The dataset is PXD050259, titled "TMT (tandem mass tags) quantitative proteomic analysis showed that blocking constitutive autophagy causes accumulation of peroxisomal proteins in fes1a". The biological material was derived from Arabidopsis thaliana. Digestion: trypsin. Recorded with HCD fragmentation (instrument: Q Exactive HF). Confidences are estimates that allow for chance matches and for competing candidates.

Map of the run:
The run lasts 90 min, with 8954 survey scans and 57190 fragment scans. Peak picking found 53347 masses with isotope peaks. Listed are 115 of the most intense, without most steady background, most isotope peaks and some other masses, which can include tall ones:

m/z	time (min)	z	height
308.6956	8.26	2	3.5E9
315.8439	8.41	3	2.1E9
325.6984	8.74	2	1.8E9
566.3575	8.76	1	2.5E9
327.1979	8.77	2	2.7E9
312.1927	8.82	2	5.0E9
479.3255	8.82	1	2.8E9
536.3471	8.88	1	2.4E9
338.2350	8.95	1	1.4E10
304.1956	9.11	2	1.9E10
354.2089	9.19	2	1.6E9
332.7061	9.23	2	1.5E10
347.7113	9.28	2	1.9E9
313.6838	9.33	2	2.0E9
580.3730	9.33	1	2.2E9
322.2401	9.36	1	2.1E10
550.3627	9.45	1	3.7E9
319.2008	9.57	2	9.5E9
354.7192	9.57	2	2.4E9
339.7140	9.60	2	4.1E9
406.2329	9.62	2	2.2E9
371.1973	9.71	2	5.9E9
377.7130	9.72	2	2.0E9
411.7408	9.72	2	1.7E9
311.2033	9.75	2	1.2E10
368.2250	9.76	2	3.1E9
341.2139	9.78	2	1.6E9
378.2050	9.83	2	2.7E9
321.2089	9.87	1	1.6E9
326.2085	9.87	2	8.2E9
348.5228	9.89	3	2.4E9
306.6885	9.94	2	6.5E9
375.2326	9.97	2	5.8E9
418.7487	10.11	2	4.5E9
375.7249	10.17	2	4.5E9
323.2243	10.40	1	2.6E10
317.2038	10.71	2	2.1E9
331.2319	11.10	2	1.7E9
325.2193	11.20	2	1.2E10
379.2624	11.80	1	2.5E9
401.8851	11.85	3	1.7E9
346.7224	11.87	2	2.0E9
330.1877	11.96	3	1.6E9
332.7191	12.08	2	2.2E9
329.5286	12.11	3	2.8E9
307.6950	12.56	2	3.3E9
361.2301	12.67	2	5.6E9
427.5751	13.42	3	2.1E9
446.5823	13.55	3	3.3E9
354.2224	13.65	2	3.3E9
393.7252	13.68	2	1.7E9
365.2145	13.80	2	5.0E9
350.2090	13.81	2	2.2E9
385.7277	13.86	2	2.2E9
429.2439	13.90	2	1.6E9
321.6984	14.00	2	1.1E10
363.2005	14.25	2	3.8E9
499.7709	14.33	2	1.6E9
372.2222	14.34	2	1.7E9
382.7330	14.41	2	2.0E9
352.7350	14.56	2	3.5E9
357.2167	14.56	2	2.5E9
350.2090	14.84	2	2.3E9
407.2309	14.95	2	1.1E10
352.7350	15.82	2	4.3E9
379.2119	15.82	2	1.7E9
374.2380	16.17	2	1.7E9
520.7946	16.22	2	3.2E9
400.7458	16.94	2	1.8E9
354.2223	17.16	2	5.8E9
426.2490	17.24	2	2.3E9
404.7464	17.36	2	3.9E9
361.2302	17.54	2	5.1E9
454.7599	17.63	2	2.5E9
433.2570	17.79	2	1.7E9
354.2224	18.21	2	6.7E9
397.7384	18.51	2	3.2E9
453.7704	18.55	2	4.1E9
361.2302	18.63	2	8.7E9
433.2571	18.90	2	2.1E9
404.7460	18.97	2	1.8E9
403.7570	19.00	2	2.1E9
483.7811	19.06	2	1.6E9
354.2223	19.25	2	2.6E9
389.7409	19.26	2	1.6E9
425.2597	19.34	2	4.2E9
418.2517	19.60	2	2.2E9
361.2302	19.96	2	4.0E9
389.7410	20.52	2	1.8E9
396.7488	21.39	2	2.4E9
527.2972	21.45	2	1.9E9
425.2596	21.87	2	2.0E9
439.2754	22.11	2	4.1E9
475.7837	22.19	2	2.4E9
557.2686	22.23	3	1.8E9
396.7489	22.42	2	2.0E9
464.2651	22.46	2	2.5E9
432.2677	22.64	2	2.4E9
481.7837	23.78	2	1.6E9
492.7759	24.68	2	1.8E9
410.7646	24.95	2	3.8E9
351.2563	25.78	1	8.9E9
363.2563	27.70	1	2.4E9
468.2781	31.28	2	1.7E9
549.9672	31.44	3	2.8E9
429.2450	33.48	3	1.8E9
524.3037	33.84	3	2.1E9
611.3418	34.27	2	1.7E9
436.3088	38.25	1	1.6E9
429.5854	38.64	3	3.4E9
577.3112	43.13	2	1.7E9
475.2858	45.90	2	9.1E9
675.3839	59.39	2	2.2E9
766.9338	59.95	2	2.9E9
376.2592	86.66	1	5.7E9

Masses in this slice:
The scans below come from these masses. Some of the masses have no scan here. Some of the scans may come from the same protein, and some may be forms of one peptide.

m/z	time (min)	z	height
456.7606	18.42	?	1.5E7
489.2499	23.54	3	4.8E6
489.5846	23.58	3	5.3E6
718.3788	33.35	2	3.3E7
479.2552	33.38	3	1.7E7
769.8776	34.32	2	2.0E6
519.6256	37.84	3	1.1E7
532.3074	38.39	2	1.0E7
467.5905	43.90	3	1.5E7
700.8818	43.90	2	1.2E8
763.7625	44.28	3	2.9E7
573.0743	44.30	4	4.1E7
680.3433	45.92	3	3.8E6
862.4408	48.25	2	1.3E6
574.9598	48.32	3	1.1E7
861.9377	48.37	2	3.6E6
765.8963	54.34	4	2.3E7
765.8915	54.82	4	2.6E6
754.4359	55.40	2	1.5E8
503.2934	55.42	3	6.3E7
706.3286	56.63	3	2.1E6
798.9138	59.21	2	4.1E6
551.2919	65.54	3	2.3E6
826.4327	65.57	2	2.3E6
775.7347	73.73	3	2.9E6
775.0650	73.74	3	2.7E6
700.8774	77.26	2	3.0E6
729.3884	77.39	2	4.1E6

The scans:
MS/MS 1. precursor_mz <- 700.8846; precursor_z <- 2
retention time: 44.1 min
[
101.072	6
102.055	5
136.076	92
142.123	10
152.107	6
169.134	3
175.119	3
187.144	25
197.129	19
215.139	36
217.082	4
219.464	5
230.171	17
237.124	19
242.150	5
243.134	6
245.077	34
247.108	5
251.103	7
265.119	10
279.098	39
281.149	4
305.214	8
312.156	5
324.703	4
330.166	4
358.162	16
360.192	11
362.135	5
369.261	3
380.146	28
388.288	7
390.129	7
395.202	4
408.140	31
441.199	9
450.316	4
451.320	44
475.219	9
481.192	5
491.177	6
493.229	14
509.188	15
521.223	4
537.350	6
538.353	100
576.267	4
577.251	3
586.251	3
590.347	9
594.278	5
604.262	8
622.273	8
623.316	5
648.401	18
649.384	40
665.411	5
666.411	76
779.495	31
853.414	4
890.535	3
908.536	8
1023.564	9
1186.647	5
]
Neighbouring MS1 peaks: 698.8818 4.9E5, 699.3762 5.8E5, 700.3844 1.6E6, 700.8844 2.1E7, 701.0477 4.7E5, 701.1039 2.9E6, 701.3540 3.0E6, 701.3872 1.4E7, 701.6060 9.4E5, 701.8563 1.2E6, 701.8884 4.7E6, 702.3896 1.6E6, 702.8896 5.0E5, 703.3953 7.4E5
Ion assignments:
* 451.320 = y1+
* 538.353 = y2+
* 666.411 = y3+
* 779.495 = y4+
* 908.536 = y5+
* 1023.564 = y6+
* 215.139 = b2+
* 493.229 = b4+
* 622.273 = b5+
* 648.401 = y3-H2O+
* 649.384 = y3-NH3+
* 890.535 = y5-H2O+
* 197.129 = b2-H2O+
* 360.192 = b3-H2O+
* 475.219 = b4-H2O+
* 604.262 = b5-H2O+
* 187.144 = a2+
* 594.278 = a5+
* 217.082 = internal DE-CO
* 237.124 = internal TY-CO
* 242.150 = internal IQ
* 243.134 = internal EI
* 245.077 = internal DE
* 247.108 = internal TY-H2O
* 251.103 = internal YD-CO
* 265.119 = internal TY
* 279.098 = internal YD
* 358.162 = internal DEI
* 362.135 = internal TYD-H2O
* 380.146 = internal TYD
* 390.129 = internal YDE-H2O
* 408.140 = internal YDE
* 509.188 = internal TYDE
* 521.223 = internal YDEI
* 101.072 = Imm-Q
* 102.055 = Imm-E
* 136.076 = Imm-Y
* 305.214 = whole tag
Candidates, best first:
#1 LTYDEIQSK(+304.21) (near certain)

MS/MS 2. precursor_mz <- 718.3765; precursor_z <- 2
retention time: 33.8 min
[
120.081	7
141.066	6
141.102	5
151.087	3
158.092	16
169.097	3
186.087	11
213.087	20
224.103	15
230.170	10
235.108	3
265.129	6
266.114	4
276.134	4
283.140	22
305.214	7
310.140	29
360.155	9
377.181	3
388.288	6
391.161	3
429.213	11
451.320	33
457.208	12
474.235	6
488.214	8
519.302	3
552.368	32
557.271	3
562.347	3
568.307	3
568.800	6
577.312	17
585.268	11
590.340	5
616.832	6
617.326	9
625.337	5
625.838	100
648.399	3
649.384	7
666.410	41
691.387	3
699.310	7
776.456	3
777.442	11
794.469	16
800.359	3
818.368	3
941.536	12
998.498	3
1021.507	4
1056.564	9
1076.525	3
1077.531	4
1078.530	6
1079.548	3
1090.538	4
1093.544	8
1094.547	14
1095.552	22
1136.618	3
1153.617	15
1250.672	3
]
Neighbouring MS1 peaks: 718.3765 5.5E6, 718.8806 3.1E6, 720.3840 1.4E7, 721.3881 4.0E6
Ion assignments:
* 451.320 = y1+
* 552.368 = y2+
* 666.410 = y3+
* 794.469 = y4+
* 941.536 = y5+
* 1056.564 = y6+
* 1153.617 = y7+
* 577.312 = y7++
* 1250.672 = y8+
* 625.838 = y8++
* 186.087 = b2+
* 283.140 = b3+
* 648.399 = y3-H2O+
* 649.384 = y3-NH3+
* 776.456 = y4-H2O+
* 777.442 = y4-NH3+
* 568.307 = y7-H2O++
* 568.800 = y7-NH3++
* 616.832 = y8-H2O++
* 617.326 = y8-NH3++
* 265.129 = b3-H2O+
* 266.114 = b3-NH3+
* 158.092 = a2+
* 141.102 = internal AP-CO
* 169.097 = internal AP
* 213.087 = internal PD
* 276.134 = internal FQ
* 310.140 = internal PPD
* 360.155 = internal PDF
* 391.161 = internal DFQ
* 457.208 = internal PPDF
* 488.214 = internal PDFQ
* 585.268 = internal PPDFQ
* 699.310 = internal PPDFQN
* 120.081 = Imm-F
* 305.214 = whole tag
Candidates, best first:
#1 NAPPDFQNTK(+304.21) (near certain)

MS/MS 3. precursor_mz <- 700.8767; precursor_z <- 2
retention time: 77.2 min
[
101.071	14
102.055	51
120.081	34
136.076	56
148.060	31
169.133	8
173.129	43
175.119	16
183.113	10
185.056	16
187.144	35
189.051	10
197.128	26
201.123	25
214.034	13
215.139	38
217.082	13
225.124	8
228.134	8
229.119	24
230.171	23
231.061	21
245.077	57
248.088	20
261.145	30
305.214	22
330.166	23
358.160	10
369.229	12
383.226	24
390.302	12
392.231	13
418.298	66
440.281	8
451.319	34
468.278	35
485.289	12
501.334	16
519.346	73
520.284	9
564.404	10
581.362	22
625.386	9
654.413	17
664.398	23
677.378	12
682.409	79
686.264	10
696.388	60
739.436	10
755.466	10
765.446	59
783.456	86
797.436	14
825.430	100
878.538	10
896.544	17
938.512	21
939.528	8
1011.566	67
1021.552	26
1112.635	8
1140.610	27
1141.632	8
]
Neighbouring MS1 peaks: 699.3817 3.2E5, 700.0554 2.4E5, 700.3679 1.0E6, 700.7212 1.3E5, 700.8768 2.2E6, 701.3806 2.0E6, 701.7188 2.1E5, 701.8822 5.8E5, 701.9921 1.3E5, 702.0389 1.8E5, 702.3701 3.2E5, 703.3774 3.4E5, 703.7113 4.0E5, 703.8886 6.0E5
Ion assignments:
* 148.060 = y1+
* 261.145 = y2+
* 418.298 = b1+
* 519.346 = b2+
* 682.409 = b3+
* 783.456 = b4+
* 896.544 = b5+
* 1011.566 = b6+
* 1140.610 = b7+
* 501.334 = b2-H2O+
* 664.398 = b3-H2O+
* 765.446 = b4-H2O+
* 878.538 = b5-H2O+
* 390.302 = a1+
* 654.413 = a3+
* 755.466 = a4+
* 330.166 = internal TLD
* 358.160 = internal LDE
* 102.055 = Imm-E
* 136.076 = Imm-Y
* 305.214 = whole tag
Candidates, best first:
#1 (+304.21)-LTYTLDEIE (near certain)

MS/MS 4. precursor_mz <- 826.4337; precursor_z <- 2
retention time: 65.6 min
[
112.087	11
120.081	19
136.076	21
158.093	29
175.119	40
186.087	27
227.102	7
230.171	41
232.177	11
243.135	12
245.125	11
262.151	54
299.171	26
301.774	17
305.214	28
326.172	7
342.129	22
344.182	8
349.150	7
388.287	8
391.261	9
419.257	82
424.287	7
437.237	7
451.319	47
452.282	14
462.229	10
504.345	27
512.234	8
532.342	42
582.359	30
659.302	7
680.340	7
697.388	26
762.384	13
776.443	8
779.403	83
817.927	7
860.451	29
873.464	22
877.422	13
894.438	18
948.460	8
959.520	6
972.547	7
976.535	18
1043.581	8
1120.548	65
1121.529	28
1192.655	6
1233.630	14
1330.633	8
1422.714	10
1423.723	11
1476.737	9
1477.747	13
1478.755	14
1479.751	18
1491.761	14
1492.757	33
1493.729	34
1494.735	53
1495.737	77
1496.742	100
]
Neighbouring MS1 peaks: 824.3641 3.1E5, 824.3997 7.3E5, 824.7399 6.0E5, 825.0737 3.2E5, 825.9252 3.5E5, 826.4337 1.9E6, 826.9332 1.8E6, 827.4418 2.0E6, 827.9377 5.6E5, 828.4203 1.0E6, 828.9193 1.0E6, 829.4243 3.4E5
Ion assignments:
* 175.119 = y1+
* 262.151 = y2+
* 462.229 = y4+
* 680.340 = y6+
* 779.403 = y7+
* 894.438 = y8+
* 512.234 = y9++
* 1120.548 = y10+
* 1233.630 = y11+
* 419.257 = b1+
* 532.342 = b2+
* 873.464 = b5+
* 972.547 = b6+
* 1043.581 = b7+
* 1477.747 = b11+
* 158.093 = y1-NH3+
* 245.125 = y2-NH3+
* 762.384 = y7-NH3+
* 877.422 = y8-NH3+
* 391.261 = a1+
* 504.345 = a2+
* 817.927 = prec-NH3++
* 227.102 = internal PE
* 342.129 = internal PED
* 659.302 = internal PEDVAF
* 112.087 = Imm-R-NH3
* 120.081 = Imm-F
* 305.214 = whole tag
* 1478.755 = b11+ isotope
* 1479.751 = b11+ 2nd isotope
Candidates, best first:
#1 (+304.21)-NIPEDVAFAESR (near certain)

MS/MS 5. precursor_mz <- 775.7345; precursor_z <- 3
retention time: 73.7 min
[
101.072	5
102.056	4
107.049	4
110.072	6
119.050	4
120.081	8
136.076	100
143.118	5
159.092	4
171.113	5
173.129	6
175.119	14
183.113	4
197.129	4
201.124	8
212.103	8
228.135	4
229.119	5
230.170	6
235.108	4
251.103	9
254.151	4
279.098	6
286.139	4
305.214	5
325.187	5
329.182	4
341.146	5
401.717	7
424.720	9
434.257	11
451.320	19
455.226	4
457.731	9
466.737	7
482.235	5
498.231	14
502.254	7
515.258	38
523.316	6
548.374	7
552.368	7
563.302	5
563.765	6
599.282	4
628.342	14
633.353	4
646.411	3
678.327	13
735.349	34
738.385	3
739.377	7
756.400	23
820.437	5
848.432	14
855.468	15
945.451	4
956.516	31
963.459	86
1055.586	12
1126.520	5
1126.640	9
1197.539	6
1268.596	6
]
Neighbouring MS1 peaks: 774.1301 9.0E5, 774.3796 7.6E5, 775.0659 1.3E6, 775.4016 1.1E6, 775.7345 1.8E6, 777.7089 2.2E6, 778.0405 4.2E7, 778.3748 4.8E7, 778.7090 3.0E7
Ion assignments:
* 175.119 = y1+
* 515.258 = y5+
* 628.342 = y6+
* 756.400 = y7+
* 855.468 = y8+
* 956.516 = y9+
* 1055.586 = y10+
* 738.385 = y14++
* 434.257 = b1+
* 563.302 = b2+
* 678.327 = b3+
* 735.349 = b4+
* 848.432 = b5+
* 963.459 = b6+
* 1126.520 = b7+
* 1268.596 = b9+
* 498.231 = y5-NH3+
* 739.377 = y7-NH3+
* 820.437 = a5+
* 143.118 = internal GI-CO
* 171.113 = internal GI
* 173.129 = internal VT-CO
* 183.113 = internal VT-H2O
* 201.124 = internal VT
* 212.103 = internal PGG
* 228.135 = internal VQ
* 229.119 = internal ID
* 235.108 = internal YA
* 251.103 = internal DY-CO
* 279.098 = internal DY
* 286.139 = internal DGI
* 325.187 = internal LPGG
* 329.182 = internal TVQ
* 341.146 = internal PGGE
* 101.072 = Imm-Q
* 102.056 = Imm-E
* 136.076 = Imm-Y
* 305.214 = whole tag
Candidates, best first:
#1 (+304.21)-EEDGIDYAAVTVQLPGGER as its M+2 isotope (near certain)

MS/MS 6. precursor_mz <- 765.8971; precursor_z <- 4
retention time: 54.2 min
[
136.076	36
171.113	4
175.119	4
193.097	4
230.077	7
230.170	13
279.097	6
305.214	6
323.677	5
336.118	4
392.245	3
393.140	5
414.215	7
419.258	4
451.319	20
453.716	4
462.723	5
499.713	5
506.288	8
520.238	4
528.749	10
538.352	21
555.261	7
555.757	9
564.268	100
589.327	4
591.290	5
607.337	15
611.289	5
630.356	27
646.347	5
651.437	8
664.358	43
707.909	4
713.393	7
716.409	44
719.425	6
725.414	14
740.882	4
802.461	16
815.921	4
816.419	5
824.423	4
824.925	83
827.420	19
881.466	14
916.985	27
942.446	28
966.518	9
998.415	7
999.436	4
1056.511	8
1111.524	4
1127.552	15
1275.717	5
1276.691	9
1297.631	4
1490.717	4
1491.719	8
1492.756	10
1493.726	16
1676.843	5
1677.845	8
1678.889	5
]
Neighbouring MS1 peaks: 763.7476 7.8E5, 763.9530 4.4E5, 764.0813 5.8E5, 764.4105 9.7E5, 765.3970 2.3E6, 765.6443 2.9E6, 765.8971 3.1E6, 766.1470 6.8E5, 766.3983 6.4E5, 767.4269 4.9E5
Ion assignments:
* 451.319 = y1+
* 538.352 = y2+
* 651.437 = y3+
* 740.882 = y11++
* 824.925 = y13++
* 881.466 = y14++
* 916.985 = y15++
* 966.518 = y16++
* 419.258 = b2+
* 506.288 = b3+
* 607.337 = b4+
* 664.358 = b5+
* 827.420 = b6+
* 942.446 = b7+
* 1297.631 = b11+
* 815.921 = y13-H2O++
* 816.419 = y13-NH3++
* 589.327 = b4-H2O+
* 646.347 = b5-H2O+
* 171.113 = internal AV
* 230.077 = internal DN
* 279.097 = internal YD
* 336.118 = internal GYD
* 393.140 = internal YDN
* 136.076 = Imm-Y
* 305.214 = whole tag
Candidates, best first:
#1 (+304.21)-GGSTGYDNAVALPAGGRGDEEELSK(+304.21) as its M+2 isotope (near certain)

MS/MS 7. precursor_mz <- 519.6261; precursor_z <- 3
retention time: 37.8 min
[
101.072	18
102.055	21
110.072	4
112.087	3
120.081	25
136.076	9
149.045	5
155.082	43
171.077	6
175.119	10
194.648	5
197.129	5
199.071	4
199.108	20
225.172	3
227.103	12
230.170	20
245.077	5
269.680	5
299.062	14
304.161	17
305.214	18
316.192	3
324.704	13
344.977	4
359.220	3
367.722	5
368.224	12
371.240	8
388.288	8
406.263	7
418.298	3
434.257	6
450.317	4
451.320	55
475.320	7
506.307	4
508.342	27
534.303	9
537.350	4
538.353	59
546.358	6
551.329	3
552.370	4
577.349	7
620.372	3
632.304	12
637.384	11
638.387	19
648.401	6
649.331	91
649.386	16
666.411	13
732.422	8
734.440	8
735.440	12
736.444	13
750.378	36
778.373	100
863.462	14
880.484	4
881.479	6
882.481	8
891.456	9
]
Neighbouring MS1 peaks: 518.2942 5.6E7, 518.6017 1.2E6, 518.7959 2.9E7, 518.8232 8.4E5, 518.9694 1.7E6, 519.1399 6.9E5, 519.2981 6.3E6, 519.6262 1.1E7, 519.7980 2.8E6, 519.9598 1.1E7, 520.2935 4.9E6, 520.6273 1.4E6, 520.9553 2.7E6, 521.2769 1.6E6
Relative to scan 1, this peptide measures about 156.10 Da heavier. Recurring here: scan 1's y1+, y2+ and y3+. Moved by the same mass: scan 1's b2+ to 371.240 (b3+ here), b4+ to 649.331 (b5+ here), b5+ to 778.373 (b6+ here).
Ion assignments:
* 451.320 = y1+
* 538.353 = y2+
* 269.680 = y2++
* 666.411 = y3+
* 371.240 = b3+
* 534.303 = b4+
* 649.331 = b5+
* 778.373 = b6+
* 891.456 = b7+
* 648.401 = y3-H2O+
* 649.386 = y3-NH3+
* 324.704 = y3-H2O++
* 632.304 = b5-NH3+
* 506.307 = a4+
* 750.378 = a6+
* 863.462 = a7+
* 245.077 = internal DE
* 101.072 = Imm-Q
* 102.055 = Imm-E
* 112.087 = Imm-R-NH3
* 136.076 = Imm-Y
* 305.214 = whole tag
Candidates, best first:
#1 RLTYDEIQSK(+304.21) (near certain)

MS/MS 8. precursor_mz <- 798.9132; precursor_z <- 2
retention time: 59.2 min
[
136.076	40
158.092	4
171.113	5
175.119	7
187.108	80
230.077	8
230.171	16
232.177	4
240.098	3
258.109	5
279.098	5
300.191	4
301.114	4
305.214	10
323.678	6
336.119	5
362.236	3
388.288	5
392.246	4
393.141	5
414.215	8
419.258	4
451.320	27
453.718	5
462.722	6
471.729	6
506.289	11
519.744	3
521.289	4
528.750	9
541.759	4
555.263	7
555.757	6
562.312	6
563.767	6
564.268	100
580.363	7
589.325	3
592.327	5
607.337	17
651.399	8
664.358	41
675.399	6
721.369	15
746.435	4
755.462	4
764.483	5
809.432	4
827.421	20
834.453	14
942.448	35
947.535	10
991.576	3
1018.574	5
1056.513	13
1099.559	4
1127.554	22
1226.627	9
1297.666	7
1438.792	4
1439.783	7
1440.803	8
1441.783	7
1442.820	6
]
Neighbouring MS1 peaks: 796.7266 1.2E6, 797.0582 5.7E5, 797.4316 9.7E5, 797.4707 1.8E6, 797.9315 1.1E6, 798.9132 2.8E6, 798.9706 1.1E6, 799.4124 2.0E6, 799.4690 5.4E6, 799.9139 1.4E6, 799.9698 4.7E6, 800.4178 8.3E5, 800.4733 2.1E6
Ion assignments:
* 187.108 = y2+
* 300.191 = y3+
* 362.236 = b1+
* 419.258 = b2+
* 506.289 = b3+
* 607.337 = b4+
* 664.358 = b5+
* 827.421 = b6+
* 942.448 = b7+
* 589.325 = b4-H2O+
* 301.114 = internal DNA
* 336.119 = internal GYD
* 393.141 = internal YDN
* 136.076 = Imm-Y
* 305.214 = whole tag
Candidates, best first:
#1 (+304.21)-GGSTGYDNAVALPA (near certain)

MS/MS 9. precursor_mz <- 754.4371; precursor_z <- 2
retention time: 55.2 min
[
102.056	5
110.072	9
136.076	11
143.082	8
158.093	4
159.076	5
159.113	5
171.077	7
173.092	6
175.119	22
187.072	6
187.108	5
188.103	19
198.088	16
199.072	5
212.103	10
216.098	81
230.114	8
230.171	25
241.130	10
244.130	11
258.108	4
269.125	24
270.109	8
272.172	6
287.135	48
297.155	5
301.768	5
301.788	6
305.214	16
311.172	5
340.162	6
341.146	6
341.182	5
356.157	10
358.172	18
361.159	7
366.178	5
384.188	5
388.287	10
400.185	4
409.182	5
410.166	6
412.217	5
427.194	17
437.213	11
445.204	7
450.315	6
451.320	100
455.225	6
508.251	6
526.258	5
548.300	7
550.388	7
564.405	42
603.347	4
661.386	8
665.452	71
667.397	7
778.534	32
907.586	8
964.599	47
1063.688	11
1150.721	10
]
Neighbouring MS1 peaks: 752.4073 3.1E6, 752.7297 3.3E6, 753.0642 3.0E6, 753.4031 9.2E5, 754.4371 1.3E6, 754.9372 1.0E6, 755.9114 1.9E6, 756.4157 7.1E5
Ion assignments:
* 451.320 = y1+
* 564.405 = y2+
* 665.452 = y3+
* 778.534 = y4+
* 907.586 = y5+
* 964.599 = y6+
* 216.098 = b2+
* 287.135 = b3+
* 358.172 = b4+
* 445.204 = b5+
* 198.088 = b2-H2O+
* 199.072 = b2-NH3+
* 269.125 = b3-H2O+
* 270.109 = b3-NH3+
* 340.162 = b4-H2O+
* 341.146 = b4-NH3+
* 427.194 = b5-H2O+
* 526.258 = b6-H2O+
* 188.103 = a2+
* 143.082 = internal AA
* 159.076 = internal AS
* 159.113 = internal SV-CO
* 173.092 = internal TA
* 187.072 = internal GE
* 187.108 = internal SV
* 212.103 = internal AAS-H2O
* 230.114 = internal AAS
* 244.130 = internal TAA
* 102.056 = Imm-E
* 305.214 = whole tag
Candidates, best first:
#1 NTAASVGEITLK(+304.21) (near certain)

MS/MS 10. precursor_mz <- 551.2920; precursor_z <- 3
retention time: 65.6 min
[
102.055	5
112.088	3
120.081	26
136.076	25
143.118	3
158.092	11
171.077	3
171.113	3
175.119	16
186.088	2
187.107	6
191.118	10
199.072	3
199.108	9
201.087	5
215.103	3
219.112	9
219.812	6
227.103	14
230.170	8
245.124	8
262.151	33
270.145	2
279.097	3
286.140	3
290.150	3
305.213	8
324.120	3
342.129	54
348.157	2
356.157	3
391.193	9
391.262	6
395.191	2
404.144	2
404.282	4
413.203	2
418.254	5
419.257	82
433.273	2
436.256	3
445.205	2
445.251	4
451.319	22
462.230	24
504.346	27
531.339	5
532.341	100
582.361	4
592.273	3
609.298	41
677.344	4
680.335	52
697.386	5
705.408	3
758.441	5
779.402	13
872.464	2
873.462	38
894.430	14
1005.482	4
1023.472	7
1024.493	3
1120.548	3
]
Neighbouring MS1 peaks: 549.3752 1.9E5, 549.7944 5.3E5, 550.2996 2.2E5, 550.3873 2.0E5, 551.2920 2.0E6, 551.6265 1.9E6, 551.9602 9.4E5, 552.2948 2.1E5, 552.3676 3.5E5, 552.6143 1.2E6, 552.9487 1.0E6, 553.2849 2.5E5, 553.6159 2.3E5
Same neutral mass as scan 4, at another charge and at about the same time. Shared peaks include scan 4's b2+, b5+, y1+, y2+, y4+, y6+, y7+ and y8+.
Ion assignments:
* 175.119 = y1+
* 262.151 = y2+
* 391.193 = y3+
* 462.230 = y4+
* 609.298 = y5+
* 680.335 = y6+
* 779.402 = y7+
* 894.430 = y8+
* 1023.472 = y9+
* 419.257 = b1+
* 532.341 = b2+
* 758.441 = b4+
* 873.462 = b5+
* 158.092 = y1-NH3+
* 245.124 = y2-NH3+
* 445.205 = y4-NH3+
* 592.273 = y5-NH3+
* 391.262 = a1+
* 504.346 = a2+
* 143.118 = internal VA-CO
* 171.113 = internal VA
* 187.107 = internal DV-CO
* 191.118 = internal AF-CO
* 199.108 = internal PE-CO
* 201.087 = internal AE
* 215.103 = internal DV
* 219.112 = internal AF
* 227.103 = internal PE
* 286.140 = internal DVA
* 290.150 = internal AFA
* 324.120 = internal PED-H2O
* 342.129 = internal PED
* 348.157 = internal FAE
* 102.055 = Imm-E
* 112.088 = Imm-R-NH3
* 120.081 = Imm-F
* 305.213 = whole tag
Candidates, best first:
#1 (+304.21)-NIPEDVAFAESR (near certain)

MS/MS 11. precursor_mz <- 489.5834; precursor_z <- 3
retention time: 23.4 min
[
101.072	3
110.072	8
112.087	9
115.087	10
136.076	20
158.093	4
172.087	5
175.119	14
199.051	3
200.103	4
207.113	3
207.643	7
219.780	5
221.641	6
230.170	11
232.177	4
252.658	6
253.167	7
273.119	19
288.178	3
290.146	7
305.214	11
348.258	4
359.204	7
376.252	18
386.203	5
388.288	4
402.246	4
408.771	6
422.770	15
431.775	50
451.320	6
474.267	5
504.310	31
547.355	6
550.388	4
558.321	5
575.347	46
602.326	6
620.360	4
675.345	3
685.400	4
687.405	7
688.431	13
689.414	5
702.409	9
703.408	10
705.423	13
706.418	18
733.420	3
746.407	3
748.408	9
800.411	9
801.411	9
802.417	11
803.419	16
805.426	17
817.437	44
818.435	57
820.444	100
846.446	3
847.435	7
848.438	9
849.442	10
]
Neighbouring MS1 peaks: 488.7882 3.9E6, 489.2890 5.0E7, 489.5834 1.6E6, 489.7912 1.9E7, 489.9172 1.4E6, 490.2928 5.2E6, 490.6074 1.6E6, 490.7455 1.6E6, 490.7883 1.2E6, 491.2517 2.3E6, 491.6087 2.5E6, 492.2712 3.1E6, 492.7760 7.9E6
Ion assignments:
* 175.119 = y1+
* 402.246 = y3+
* 675.345 = y6+
* 221.641 = b1++
* 158.093 = y1-NH3+
* 110.072 = Imm-H
* 112.087 = Imm-R-NH3
* 136.076 = Imm-Y
* 305.214 = whole tag
Candidates, best first:
#1 (+304.21)-HGEYGTDLNR as its M+1 isotope (long shot)

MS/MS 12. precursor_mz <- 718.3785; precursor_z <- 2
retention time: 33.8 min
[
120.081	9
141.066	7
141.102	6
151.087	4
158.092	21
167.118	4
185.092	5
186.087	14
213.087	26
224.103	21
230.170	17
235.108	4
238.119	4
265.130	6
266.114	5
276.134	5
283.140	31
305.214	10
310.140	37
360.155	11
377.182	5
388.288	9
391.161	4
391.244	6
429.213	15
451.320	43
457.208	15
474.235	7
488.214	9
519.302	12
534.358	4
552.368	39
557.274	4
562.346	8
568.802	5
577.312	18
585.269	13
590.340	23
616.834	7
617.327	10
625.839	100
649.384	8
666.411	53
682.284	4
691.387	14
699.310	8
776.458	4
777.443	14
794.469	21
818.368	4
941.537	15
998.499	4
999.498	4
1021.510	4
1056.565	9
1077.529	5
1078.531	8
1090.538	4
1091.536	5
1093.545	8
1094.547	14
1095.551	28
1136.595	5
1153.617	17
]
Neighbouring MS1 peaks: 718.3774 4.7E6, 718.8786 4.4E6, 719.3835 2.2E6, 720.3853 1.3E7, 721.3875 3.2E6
Same precursor as scan 2 and at about the same time. Shared peaks include that scan's y2+, y3+, y4+, y5+, y6+, y7+, y7++ and y8++.
Ion assignments:
* 451.320 = y1+
* 552.368 = y2+
* 666.411 = y3+
* 794.469 = y4+
* 941.537 = y5+
* 1056.565 = y6+
* 1153.617 = y7+
* 577.312 = y7++
* 625.839 = y8++
* 186.087 = b2+
* 283.140 = b3+
* 534.358 = y2-H2O+
* 649.384 = y3-NH3+
* 776.458 = y4-H2O+
* 777.443 = y4-NH3+
* 1136.595 = y7-NH3+
* 568.802 = y7-NH3++
* 616.834 = y8-H2O++
* 617.327 = y8-NH3++
* 265.130 = b3-H2O+
* 266.114 = b3-NH3+
* 158.092 = a2+
* 185.092 = internal PD-CO
* 213.087 = internal PD
* 276.134 = internal FQ
* 310.140 = internal PPD
* 360.155 = internal PDF
* 391.161 = internal DFQ
* 457.208 = internal PPDF
* 488.214 = internal PDFQ
* 585.269 = internal PPDFQ
* 699.310 = internal PPDFQN
* 120.081 = Imm-F
* 305.214 = whole tag
Candidates, best first:
#1 NAPPDFQNTK(+304.21) (near certain)

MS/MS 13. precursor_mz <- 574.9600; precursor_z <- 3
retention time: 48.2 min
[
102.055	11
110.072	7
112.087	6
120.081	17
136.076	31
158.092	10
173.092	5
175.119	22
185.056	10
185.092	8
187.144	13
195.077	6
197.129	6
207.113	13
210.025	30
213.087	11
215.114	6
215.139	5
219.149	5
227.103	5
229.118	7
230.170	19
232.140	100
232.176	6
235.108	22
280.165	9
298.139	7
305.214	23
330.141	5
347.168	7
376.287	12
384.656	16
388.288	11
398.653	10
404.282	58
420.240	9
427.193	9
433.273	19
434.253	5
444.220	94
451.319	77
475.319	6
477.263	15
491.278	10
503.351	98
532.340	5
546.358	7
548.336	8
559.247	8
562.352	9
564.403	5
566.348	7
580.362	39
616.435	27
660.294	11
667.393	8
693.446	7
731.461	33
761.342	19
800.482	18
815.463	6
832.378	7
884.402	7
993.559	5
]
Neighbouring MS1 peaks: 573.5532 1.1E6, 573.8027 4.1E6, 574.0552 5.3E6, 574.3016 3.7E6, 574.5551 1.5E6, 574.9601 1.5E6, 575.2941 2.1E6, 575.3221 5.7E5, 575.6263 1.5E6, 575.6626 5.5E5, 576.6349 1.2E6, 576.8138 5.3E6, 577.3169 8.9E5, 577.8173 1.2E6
Ion assignments:
* 175.119 = y1+
* 232.140 = y2+
* 347.168 = y3+
* 444.220 = y4+
* 559.247 = y5+
* 660.294 = y6+
* 761.342 = y7+
* 832.378 = y8+
* 404.282 = b1+
* 503.351 = b2+
* 616.435 = b3+
* 731.461 = b4+
* 158.092 = y1-NH3+
* 215.114 = y2-NH3+
* 330.141 = y3-NH3+
* 427.193 = y4-NH3+
* 376.287 = a1+
* 173.092 = internal AT
* 185.092 = internal DP-CO
* 213.087 = internal DP
* 229.118 = internal ID
* 112.087 = Imm-R-NH3
* 305.214 = whole tag
Candidates, best first:
#1 (+304.21)-VVIDC(+57.02)ATTDPDGR (near certain)

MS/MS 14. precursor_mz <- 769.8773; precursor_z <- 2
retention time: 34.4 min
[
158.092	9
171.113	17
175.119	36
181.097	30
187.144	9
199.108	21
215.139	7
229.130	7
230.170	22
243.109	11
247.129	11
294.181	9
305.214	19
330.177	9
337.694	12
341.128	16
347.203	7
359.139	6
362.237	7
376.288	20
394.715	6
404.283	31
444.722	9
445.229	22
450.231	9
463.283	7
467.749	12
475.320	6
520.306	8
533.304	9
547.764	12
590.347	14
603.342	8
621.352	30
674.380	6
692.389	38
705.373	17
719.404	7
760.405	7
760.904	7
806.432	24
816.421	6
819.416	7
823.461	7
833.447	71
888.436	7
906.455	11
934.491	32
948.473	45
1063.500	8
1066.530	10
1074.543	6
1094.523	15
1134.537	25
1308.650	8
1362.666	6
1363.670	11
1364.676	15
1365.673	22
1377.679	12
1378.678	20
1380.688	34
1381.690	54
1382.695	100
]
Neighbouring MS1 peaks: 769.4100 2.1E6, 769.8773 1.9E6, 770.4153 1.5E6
Ion assignments:
* 247.129 = y2+
* 445.229 = y4+
* 362.237 = b1+
* 463.283 = b2+
* 520.306 = b3+
* 621.352 = b4+
* 692.389 = b5+
* 806.432 = b6+
* 934.491 = b7+
* 1094.523 = b8+
* 603.342 = b4-H2O+
* 674.380 = b5-H2O+
* 1066.530 = a8+
* 305.214 = whole tag
Candidates, best first:
#1 (+304.21)-GTGTANQC(+57.02)PTID (near certain)

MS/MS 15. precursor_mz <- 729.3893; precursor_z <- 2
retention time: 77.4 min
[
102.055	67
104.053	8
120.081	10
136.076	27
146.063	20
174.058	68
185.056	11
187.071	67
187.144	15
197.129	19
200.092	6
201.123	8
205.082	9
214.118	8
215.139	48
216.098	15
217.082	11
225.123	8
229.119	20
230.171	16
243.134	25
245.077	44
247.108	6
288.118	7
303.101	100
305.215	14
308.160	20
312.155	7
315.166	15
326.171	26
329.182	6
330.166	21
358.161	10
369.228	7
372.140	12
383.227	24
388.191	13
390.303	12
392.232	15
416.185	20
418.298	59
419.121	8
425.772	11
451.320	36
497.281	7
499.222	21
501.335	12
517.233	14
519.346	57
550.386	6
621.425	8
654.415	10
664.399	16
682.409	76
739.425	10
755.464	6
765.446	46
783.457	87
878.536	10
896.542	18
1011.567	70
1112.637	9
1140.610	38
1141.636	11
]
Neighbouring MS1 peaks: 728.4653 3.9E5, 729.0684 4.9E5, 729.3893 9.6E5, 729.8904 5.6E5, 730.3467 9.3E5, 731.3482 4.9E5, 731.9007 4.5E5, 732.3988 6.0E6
Compared with scan 3, the neutral mass is about 57.03 Da heavier. The peaks in common include scan 3's b1+, b2+, b3+, b4+, b5+, b6+ and b7+. Moved by the same mass: that scan's y1+ to 205.082 (y2+ here).
Ion assignments:
* 205.082 = y2+
* 418.298 = b1+
* 519.346 = b2+
* 682.409 = b3+
* 783.457 = b4+
* 896.542 = b5+
* 1011.567 = b6+
* 1140.610 = b7+
* 187.071 = y2-H2O+
* 501.335 = b2-H2O+
* 664.399 = b3-H2O+
* 765.446 = b4-H2O+
* 878.536 = b5-H2O+
* 390.303 = a1+
* 654.415 = a3+
* 755.464 = a4+
* 187.144 = internal TL-CO
* 197.129 = internal TL-H2O
* 201.123 = internal LD-CO
* 215.139 = internal TL
* 217.082 = internal DE-CO
* 225.123 = internal EI-H2O
* 229.119 = internal LD
* 243.134 = internal EI
* 245.077 = internal DE
* 312.155 = internal TLD-H2O
* 330.166 = internal TLD
* 358.161 = internal LDE
* 102.055 = Imm-E
* 136.076 = Imm-Y
* 305.215 = whole tag
Candidates, best first:
#1 (+304.21)-LTYTLDEIEG (near certain)

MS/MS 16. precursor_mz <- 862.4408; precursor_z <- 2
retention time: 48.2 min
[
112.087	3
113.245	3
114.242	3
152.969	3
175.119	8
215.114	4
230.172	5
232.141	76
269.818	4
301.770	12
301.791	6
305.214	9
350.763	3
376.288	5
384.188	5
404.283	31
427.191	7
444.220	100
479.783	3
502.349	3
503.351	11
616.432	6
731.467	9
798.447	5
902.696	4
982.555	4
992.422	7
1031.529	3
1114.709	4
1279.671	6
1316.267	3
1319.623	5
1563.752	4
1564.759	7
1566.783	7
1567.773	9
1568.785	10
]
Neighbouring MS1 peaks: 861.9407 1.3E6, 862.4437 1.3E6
Ion assignments:
* 175.119 = y1+
* 232.141 = y2+
* 444.220 = y4+
* 404.283 = b1+
* 503.351 = b2+
* 616.432 = b3+
* 731.467 = b4+
* 215.114 = y2-NH3+
* 427.191 = y4-NH3+
* 376.288 = a1+
* 112.087 = Imm-R-NH3
* 305.214 = whole tag
Candidates, best first:
#1 (+304.21)-VVIDC(+57.02)ATTDPDGR as its M+1 isotope (near certain)

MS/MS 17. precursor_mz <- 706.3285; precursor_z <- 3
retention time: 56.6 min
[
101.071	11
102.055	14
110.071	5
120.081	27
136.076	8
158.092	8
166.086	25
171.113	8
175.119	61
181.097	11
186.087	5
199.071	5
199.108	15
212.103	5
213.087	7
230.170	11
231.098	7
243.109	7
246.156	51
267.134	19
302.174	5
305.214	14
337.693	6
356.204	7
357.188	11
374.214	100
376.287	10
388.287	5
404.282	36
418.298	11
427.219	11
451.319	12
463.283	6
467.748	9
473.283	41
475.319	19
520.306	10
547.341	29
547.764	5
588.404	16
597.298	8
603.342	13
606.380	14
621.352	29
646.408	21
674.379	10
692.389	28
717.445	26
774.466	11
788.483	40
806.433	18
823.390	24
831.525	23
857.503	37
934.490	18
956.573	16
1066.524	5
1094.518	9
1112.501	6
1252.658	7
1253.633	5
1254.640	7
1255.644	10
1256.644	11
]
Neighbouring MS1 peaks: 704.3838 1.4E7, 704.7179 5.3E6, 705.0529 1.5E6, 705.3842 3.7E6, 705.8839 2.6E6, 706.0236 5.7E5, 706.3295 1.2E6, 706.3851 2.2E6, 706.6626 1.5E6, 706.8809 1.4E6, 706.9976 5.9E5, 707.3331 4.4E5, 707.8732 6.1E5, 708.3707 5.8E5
Against scan 14, the neutral mass is about 578.22 Da heavier. The peaks in common include that scan's b2+, b3+, b4+, b5+, b6+, b7+ and b8+.
Ion assignments:
* 166.086 = y1+
* 267.134 = y2+
* 463.283 = b2+
* 520.306 = b3+
* 621.352 = b4+
* 692.389 = b5+
* 806.433 = b6+
* 934.490 = b7+
* 1094.518 = b8+
* 603.342 = b4-H2O+
* 674.379 = b5-H2O+
* 1066.524 = a8+
* 101.071 = Imm-Q
* 102.055 = Imm-E
* 120.081 = Imm-F
* 305.214 = whole tag
Candidates, best first:
#1 (+304.21)-GTGTANQC(+57.02)PTIDGGSETF (near certain)

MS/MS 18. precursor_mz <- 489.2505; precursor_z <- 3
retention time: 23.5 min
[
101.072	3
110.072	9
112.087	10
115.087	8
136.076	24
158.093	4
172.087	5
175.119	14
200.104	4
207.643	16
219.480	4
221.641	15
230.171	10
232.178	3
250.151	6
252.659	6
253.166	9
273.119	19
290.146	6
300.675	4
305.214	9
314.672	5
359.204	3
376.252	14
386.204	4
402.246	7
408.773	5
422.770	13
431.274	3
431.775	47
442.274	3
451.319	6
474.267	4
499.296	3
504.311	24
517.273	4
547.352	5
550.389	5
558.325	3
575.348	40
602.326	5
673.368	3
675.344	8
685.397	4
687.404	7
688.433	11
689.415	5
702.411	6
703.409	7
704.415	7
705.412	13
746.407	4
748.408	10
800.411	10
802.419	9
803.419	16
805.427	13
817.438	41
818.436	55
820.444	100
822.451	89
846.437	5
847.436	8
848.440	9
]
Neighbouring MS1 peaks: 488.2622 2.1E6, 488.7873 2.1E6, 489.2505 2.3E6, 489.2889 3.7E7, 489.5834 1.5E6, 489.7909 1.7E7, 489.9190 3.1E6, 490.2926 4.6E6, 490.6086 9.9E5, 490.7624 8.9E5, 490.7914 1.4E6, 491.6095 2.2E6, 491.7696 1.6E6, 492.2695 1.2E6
Ion assignments:
* 175.119 = y1+
* 402.246 = y3+
* 517.273 = y4+
* 675.344 = y6+
* 442.274 = b1+
* 221.641 = b1++
* 499.296 = b2+
* 250.151 = b2++
* 314.672 = b3++
* 158.093 = y1-NH3+
* 110.072 = Imm-H
* 112.087 = Imm-R-NH3
* 136.076 = Imm-Y
* 305.214 = whole tag
Candidates, best first:
#1 (+304.21)-HGEYGTDLNR (very likely)

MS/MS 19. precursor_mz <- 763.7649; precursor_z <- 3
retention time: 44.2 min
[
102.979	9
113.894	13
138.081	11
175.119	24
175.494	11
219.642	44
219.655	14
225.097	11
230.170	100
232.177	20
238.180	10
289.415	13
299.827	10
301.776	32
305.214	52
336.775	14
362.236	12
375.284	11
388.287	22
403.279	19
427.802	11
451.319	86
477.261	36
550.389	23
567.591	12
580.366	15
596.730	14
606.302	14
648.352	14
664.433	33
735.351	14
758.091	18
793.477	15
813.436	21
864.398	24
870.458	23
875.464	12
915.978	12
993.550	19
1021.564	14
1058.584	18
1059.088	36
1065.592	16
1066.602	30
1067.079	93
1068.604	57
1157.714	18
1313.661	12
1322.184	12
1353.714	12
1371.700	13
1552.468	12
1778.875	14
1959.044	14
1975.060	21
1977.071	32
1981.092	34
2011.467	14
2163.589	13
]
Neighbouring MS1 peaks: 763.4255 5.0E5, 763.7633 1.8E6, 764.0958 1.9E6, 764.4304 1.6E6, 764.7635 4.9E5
Ion assignments:
* 451.319 = y1+
* 550.389 = y2+
* 664.433 = y3+
* 793.477 = y4+
* 362.236 = b1+
* 477.261 = b2+
* 606.302 = b3+
* 735.351 = b4+
* 864.398 = b5+
* 813.436 = b9++
* 870.458 = b10++
* 758.091 = prec-NH3+++
* 305.214 = whole tag
Candidates, best first:
#1 (+304.21)-GDEEELSK(+304.21)ENVK(+304.21) (near certain)

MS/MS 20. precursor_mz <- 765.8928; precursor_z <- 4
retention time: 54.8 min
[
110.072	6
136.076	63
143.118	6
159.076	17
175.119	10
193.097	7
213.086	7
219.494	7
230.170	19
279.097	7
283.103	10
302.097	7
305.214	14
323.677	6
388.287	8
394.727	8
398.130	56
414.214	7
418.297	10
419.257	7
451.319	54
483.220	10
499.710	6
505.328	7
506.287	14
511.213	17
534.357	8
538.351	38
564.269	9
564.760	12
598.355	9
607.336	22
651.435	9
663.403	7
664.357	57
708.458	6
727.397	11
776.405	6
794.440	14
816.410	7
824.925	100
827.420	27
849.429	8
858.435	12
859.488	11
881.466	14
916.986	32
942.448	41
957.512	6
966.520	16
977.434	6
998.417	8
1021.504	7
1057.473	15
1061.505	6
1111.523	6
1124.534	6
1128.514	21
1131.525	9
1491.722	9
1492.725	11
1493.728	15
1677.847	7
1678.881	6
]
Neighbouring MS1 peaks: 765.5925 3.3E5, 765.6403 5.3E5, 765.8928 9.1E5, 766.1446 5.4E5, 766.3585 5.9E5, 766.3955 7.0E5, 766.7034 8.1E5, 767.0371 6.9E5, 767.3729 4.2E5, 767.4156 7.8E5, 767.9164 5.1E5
Ion assignments:
* 451.319 = y1+
* 538.351 = y2+
* 651.435 = y3+
* 776.405 = y12++
* 824.925 = y13++
* 881.466 = y14++
* 916.986 = y15++
* 966.520 = y16++
* 419.257 = b2+
* 506.287 = b3+
* 607.336 = b4+
* 664.357 = b5+
* 827.420 = b6+
* 942.448 = b7+
* 1057.473 = b8+
* 1128.514 = b9+
* 816.410 = y13-NH3++
* 957.512 = y16-H2O++
* 1491.722 = b13-NH3+
* 1131.525 = b21-H2O++
* 159.076 = internal TG
* 279.097 = internal YD
* 302.097 = internal DN(+0.98)A
* 136.076 = Imm-Y
* 305.214 = whole tag
* 1492.725 = b13-NH3+ isotope
* 1493.728 = b13-NH3+ 2nd isotope
Candidates, best first:
#1 (+304.21)-GGSTGYDN(+0.98)AVALPAGGRGDEEELSK(+304.21) as its M+1 isotope (very likely)

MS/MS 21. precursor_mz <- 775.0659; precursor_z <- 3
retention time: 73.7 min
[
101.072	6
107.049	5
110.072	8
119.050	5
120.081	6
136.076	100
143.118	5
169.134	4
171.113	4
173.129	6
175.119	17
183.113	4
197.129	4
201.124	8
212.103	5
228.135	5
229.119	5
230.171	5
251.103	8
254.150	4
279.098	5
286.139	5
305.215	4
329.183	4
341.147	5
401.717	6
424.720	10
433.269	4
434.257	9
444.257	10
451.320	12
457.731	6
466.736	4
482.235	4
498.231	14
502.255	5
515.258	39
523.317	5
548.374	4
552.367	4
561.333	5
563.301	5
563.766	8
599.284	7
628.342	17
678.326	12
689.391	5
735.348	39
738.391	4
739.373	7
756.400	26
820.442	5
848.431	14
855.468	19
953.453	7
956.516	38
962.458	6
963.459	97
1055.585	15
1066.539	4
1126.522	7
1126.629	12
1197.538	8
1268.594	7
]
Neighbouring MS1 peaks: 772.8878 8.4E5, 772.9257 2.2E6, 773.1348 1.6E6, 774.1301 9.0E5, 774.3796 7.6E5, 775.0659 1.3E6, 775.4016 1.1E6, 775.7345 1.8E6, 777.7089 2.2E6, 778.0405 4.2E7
Ion assignments:
* 175.119 = y1+
* 515.258 = y5+
* 628.342 = y6+
* 756.400 = y7+
* 855.468 = y8+
* 956.516 = y9+
* 1055.585 = y10+
* 1126.629 = y11+
* 434.257 = b1+
* 563.301 = b2+
* 678.326 = b3+
* 735.348 = b4+
* 848.431 = b5+
* 963.459 = b6+
* 1126.522 = b7+
* 1268.594 = b9+
* 498.231 = y5-NH3+
* 739.373 = y7-NH3+
* 820.442 = a5+
* 143.118 = internal GI-CO
* 171.113 = internal GI
* 173.129 = internal VT-CO
* 183.113 = internal VT-H2O
* 201.124 = internal VT
* 212.103 = internal PGG
* 228.135 = internal VQ
* 229.119 = internal ID
* 251.103 = internal DY-CO
* 279.098 = internal DY
* 286.139 = internal DGI
* 329.183 = internal TVQ
* 341.147 = internal PGGE
* 101.072 = Imm-Q
* 136.076 = Imm-Y
* 305.215 = whole tag
Candidates, best first:
#1 (+304.21)-EEDGIDYAAVTVQLPGGER (near certain)

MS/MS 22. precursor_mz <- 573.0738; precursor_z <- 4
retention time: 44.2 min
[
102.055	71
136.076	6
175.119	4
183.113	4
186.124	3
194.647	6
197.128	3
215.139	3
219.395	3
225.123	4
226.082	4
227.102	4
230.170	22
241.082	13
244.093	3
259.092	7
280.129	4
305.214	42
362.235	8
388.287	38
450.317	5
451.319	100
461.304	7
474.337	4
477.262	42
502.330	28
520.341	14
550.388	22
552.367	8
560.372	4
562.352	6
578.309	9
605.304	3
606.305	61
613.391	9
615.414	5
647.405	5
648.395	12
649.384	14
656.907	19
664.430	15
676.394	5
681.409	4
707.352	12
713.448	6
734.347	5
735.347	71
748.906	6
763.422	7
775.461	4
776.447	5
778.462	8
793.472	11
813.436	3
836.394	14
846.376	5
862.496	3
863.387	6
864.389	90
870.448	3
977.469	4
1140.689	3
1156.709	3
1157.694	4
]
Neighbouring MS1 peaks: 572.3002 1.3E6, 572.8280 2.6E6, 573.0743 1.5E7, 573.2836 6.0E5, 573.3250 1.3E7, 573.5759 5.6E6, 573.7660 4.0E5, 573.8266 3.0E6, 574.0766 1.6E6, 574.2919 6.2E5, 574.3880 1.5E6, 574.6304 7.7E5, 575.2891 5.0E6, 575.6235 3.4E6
Same neutral mass as scan 19, at another charge and at about the same time. Recurring here: that scan's b3+, b4+, b5+, b10++, y1+, y2+, y3+ and y4+.
Ion assignments:
* 451.319 = y1+
* 550.388 = y2+
* 664.430 = y3+
* 793.472 = y4+
* 613.391 = y5++
* 656.907 = y6++
* 713.448 = y7++
* 362.235 = b1+
* 477.262 = b2+
* 606.305 = b3+
* 735.347 = b4+
* 864.389 = b5+
* 977.469 = b6+
* 748.906 = b8++
* 870.448 = b10++
* 647.405 = y3-NH3+
* 775.461 = y4-H2O+
* 776.447 = y4-NH3+
* 648.395 = y6-NH3++
* 846.376 = b5-H2O+
* 578.309 = a3+
* 707.352 = a4+
* 836.394 = a5+
* 226.082 = internal EN-H2O
* 241.082 = internal EE-H2O
* 244.093 = internal EN
* 259.092 = internal EE
* 502.330 = internal SK(+304.21)-H2O
* 520.341 = internal SK(+304.21)
* 562.352 = internal K(+304.21)E
* 649.384 = internal SK(+304.21)E
* 676.394 = internal K(+304.21)EN
* 763.422 = internal SK(+304.21)EN
* 102.055 = Imm-E
* 305.214 = whole tag
Candidates, best first:
#1 (+304.21)-GDEEELSK(+304.21)ENVK(+304.21) (near certain)

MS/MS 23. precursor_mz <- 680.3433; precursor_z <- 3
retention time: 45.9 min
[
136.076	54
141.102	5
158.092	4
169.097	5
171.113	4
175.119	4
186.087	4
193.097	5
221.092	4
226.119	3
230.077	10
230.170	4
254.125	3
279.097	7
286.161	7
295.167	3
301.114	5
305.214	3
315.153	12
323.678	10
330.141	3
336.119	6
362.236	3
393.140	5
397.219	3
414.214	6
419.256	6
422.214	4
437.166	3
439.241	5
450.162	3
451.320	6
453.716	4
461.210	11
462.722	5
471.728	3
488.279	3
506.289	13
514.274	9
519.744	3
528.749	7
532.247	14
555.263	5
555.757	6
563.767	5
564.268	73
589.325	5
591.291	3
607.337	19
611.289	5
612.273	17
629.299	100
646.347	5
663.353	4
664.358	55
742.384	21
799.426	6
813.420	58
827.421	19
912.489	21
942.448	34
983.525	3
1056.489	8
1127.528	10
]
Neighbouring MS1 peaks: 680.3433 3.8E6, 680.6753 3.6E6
Compared with scan 8, this peptide measures about 442.20 Da heavier. Shared peaks include scan 8's b1+, b2+, b3+, b4+, b5+, b6+ and b7+. Moved by the same mass: that scan's y2+ to 629.299 (y7+ here), y3+ to 742.384 (y8+ here).
Ion assignments:
* 461.210 = y5+
* 532.247 = y6+
* 629.299 = y7+
* 315.153 = y7++
* 742.384 = y8+
* 813.420 = y9+
* 912.489 = y10+
* 983.525 = y11+
* 362.236 = b1+
* 419.256 = b2+
* 506.289 = b3+
* 607.337 = b4+
* 664.358 = b5+
* 827.421 = b6+
* 942.448 = b7+
* 1056.489 = b8+
* 1127.528 = b9+
* 330.141 = y3-NH3+
* 611.289 = y7-H2O+
* 612.273 = y7-NH3+
* 488.279 = b3-H2O+
* 589.325 = b4-H2O+
* 646.347 = b5-H2O+
* 799.426 = a6+
* 141.102 = internal PA-CO
* 158.092 = internal NA-CO
* 169.097 = internal PA
* 171.113 = internal AV
* 186.087 = internal NA
* 193.097 = internal GY-CO
* 221.092 = internal GY
* 226.119 = internal PAG
* 230.077 = internal DN
* 279.097 = internal YD
* 301.114 = internal DNA
* 336.119 = internal GYD
* 393.140 = internal YDN
* 437.166 = internal TGYD
* 439.241 = internal PAGGR
* 450.162 = internal GYDN
* 136.076 = Imm-Y
* 305.214 = whole tag
Candidates, best first:
#1 (+304.21)-GGSTGYDNAVALPAGGRGD (near certain)

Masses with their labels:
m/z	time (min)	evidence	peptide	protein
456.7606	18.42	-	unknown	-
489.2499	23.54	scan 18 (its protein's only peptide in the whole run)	(+304.21)-HGEYGTDLNR	FPGS2 (rests on one peptide)
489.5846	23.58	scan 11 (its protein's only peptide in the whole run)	(+304.21)-HGEYGTDLNR as its M+1 isotope (only a guess)	FPGS2, if the peptide is right (rests on one peptide)
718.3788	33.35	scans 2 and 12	NAPPDFQNTK(+304.21)	PSBO2
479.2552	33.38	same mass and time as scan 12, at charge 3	NAPPDFQNTK(+304.21)	PSBO2
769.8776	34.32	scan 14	(+304.21)-GTGTANQC(+57.02)PTID	PSBO2 (or a close relative)
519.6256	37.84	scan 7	RLTYDEIQSK(+304.21)	PSBO2 (or a close relative)
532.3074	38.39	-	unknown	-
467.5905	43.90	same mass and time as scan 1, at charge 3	LTYDEIQSK(+304.21)	PSBO2 (or a close relative)
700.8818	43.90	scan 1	LTYDEIQSK(+304.21)	PSBO2 (or a close relative)
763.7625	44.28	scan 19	(+304.21)-GDEEELSK(+304.21)ENVK(+304.21)	PSBO2
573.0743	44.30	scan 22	(+304.21)-GDEEELSK(+304.21)ENVK(+304.21)	PSBO2
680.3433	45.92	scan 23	(+304.21)-GGSTGYDNAVALPAGGRGD	PSBO2 (or a close relative)
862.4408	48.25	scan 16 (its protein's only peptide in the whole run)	(+304.21)-VVIDC(+57.02)ATTDPDGR as its M+1 isotope	ACLA-3 (rests on one peptide)
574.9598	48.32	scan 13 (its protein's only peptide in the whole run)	(+304.21)-VVIDC(+57.02)ATTDPDGR	ACLA-3 (rests on one peptide)
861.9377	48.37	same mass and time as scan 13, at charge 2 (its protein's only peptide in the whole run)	(+304.21)-VVIDC(+57.02)ATTDPDGR	ACLA-3 (rests on one peptide)
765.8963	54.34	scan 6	(+304.21)-GGSTGYDNAVALPAGGRGDEEELSK(+304.21) as its M+2 isotope	PSBO2
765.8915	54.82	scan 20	(+304.21)-GGSTGYDN(+0.98)AVALPAGGRGDEEELSK(+304.21) as its M+1 isotope	PSBO2
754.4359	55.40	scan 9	NTAASVGEITLK(+304.21)	PSBO2 (or a close relative)
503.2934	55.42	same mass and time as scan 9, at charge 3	NTAASVGEITLK(+304.21)	PSBO2 (or a close relative)
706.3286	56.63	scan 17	(+304.21)-GTGTANQC(+57.02)PTIDGGSETF	PSBO2 (or a close relative)
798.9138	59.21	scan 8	(+304.21)-GGSTGYDNAVALPA	PSBO2 (or a close relative)
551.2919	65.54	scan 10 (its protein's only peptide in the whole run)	(+304.21)-NIPEDVAFAESR	URE (rests on one peptide)
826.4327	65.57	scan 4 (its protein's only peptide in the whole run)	(+304.21)-NIPEDVAFAESR	URE (rests on one peptide)
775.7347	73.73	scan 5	(+304.21)-EEDGIDYAAVTVQLPGGER as its M+2 isotope	PSBO2 (or a close relative)
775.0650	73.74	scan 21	(+304.21)-EEDGIDYAAVTVQLPGGER	PSBO2 (or a close relative)
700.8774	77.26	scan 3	(+304.21)-LTYTLDEIE	PSBO2 (or a close relative)
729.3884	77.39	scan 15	(+304.21)-LTYTLDEIEG	PSBO2 (or a close relative)

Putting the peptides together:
- Scans 1, 2, 3, 5, 6, 7, 8, 9, 12, 14, 15, 17, 19, 20, 21, 22 and 23: 13 peptides of Oxygen-evolving enhancer protein 1-2, chloroplastic (PSBO2, Q9S841). These scans cover residues 90-99, 106-123, 152-161, 166-175, 189-207 and 247-287 of its 331 residues. 10 of the peptides could also come from a close relative.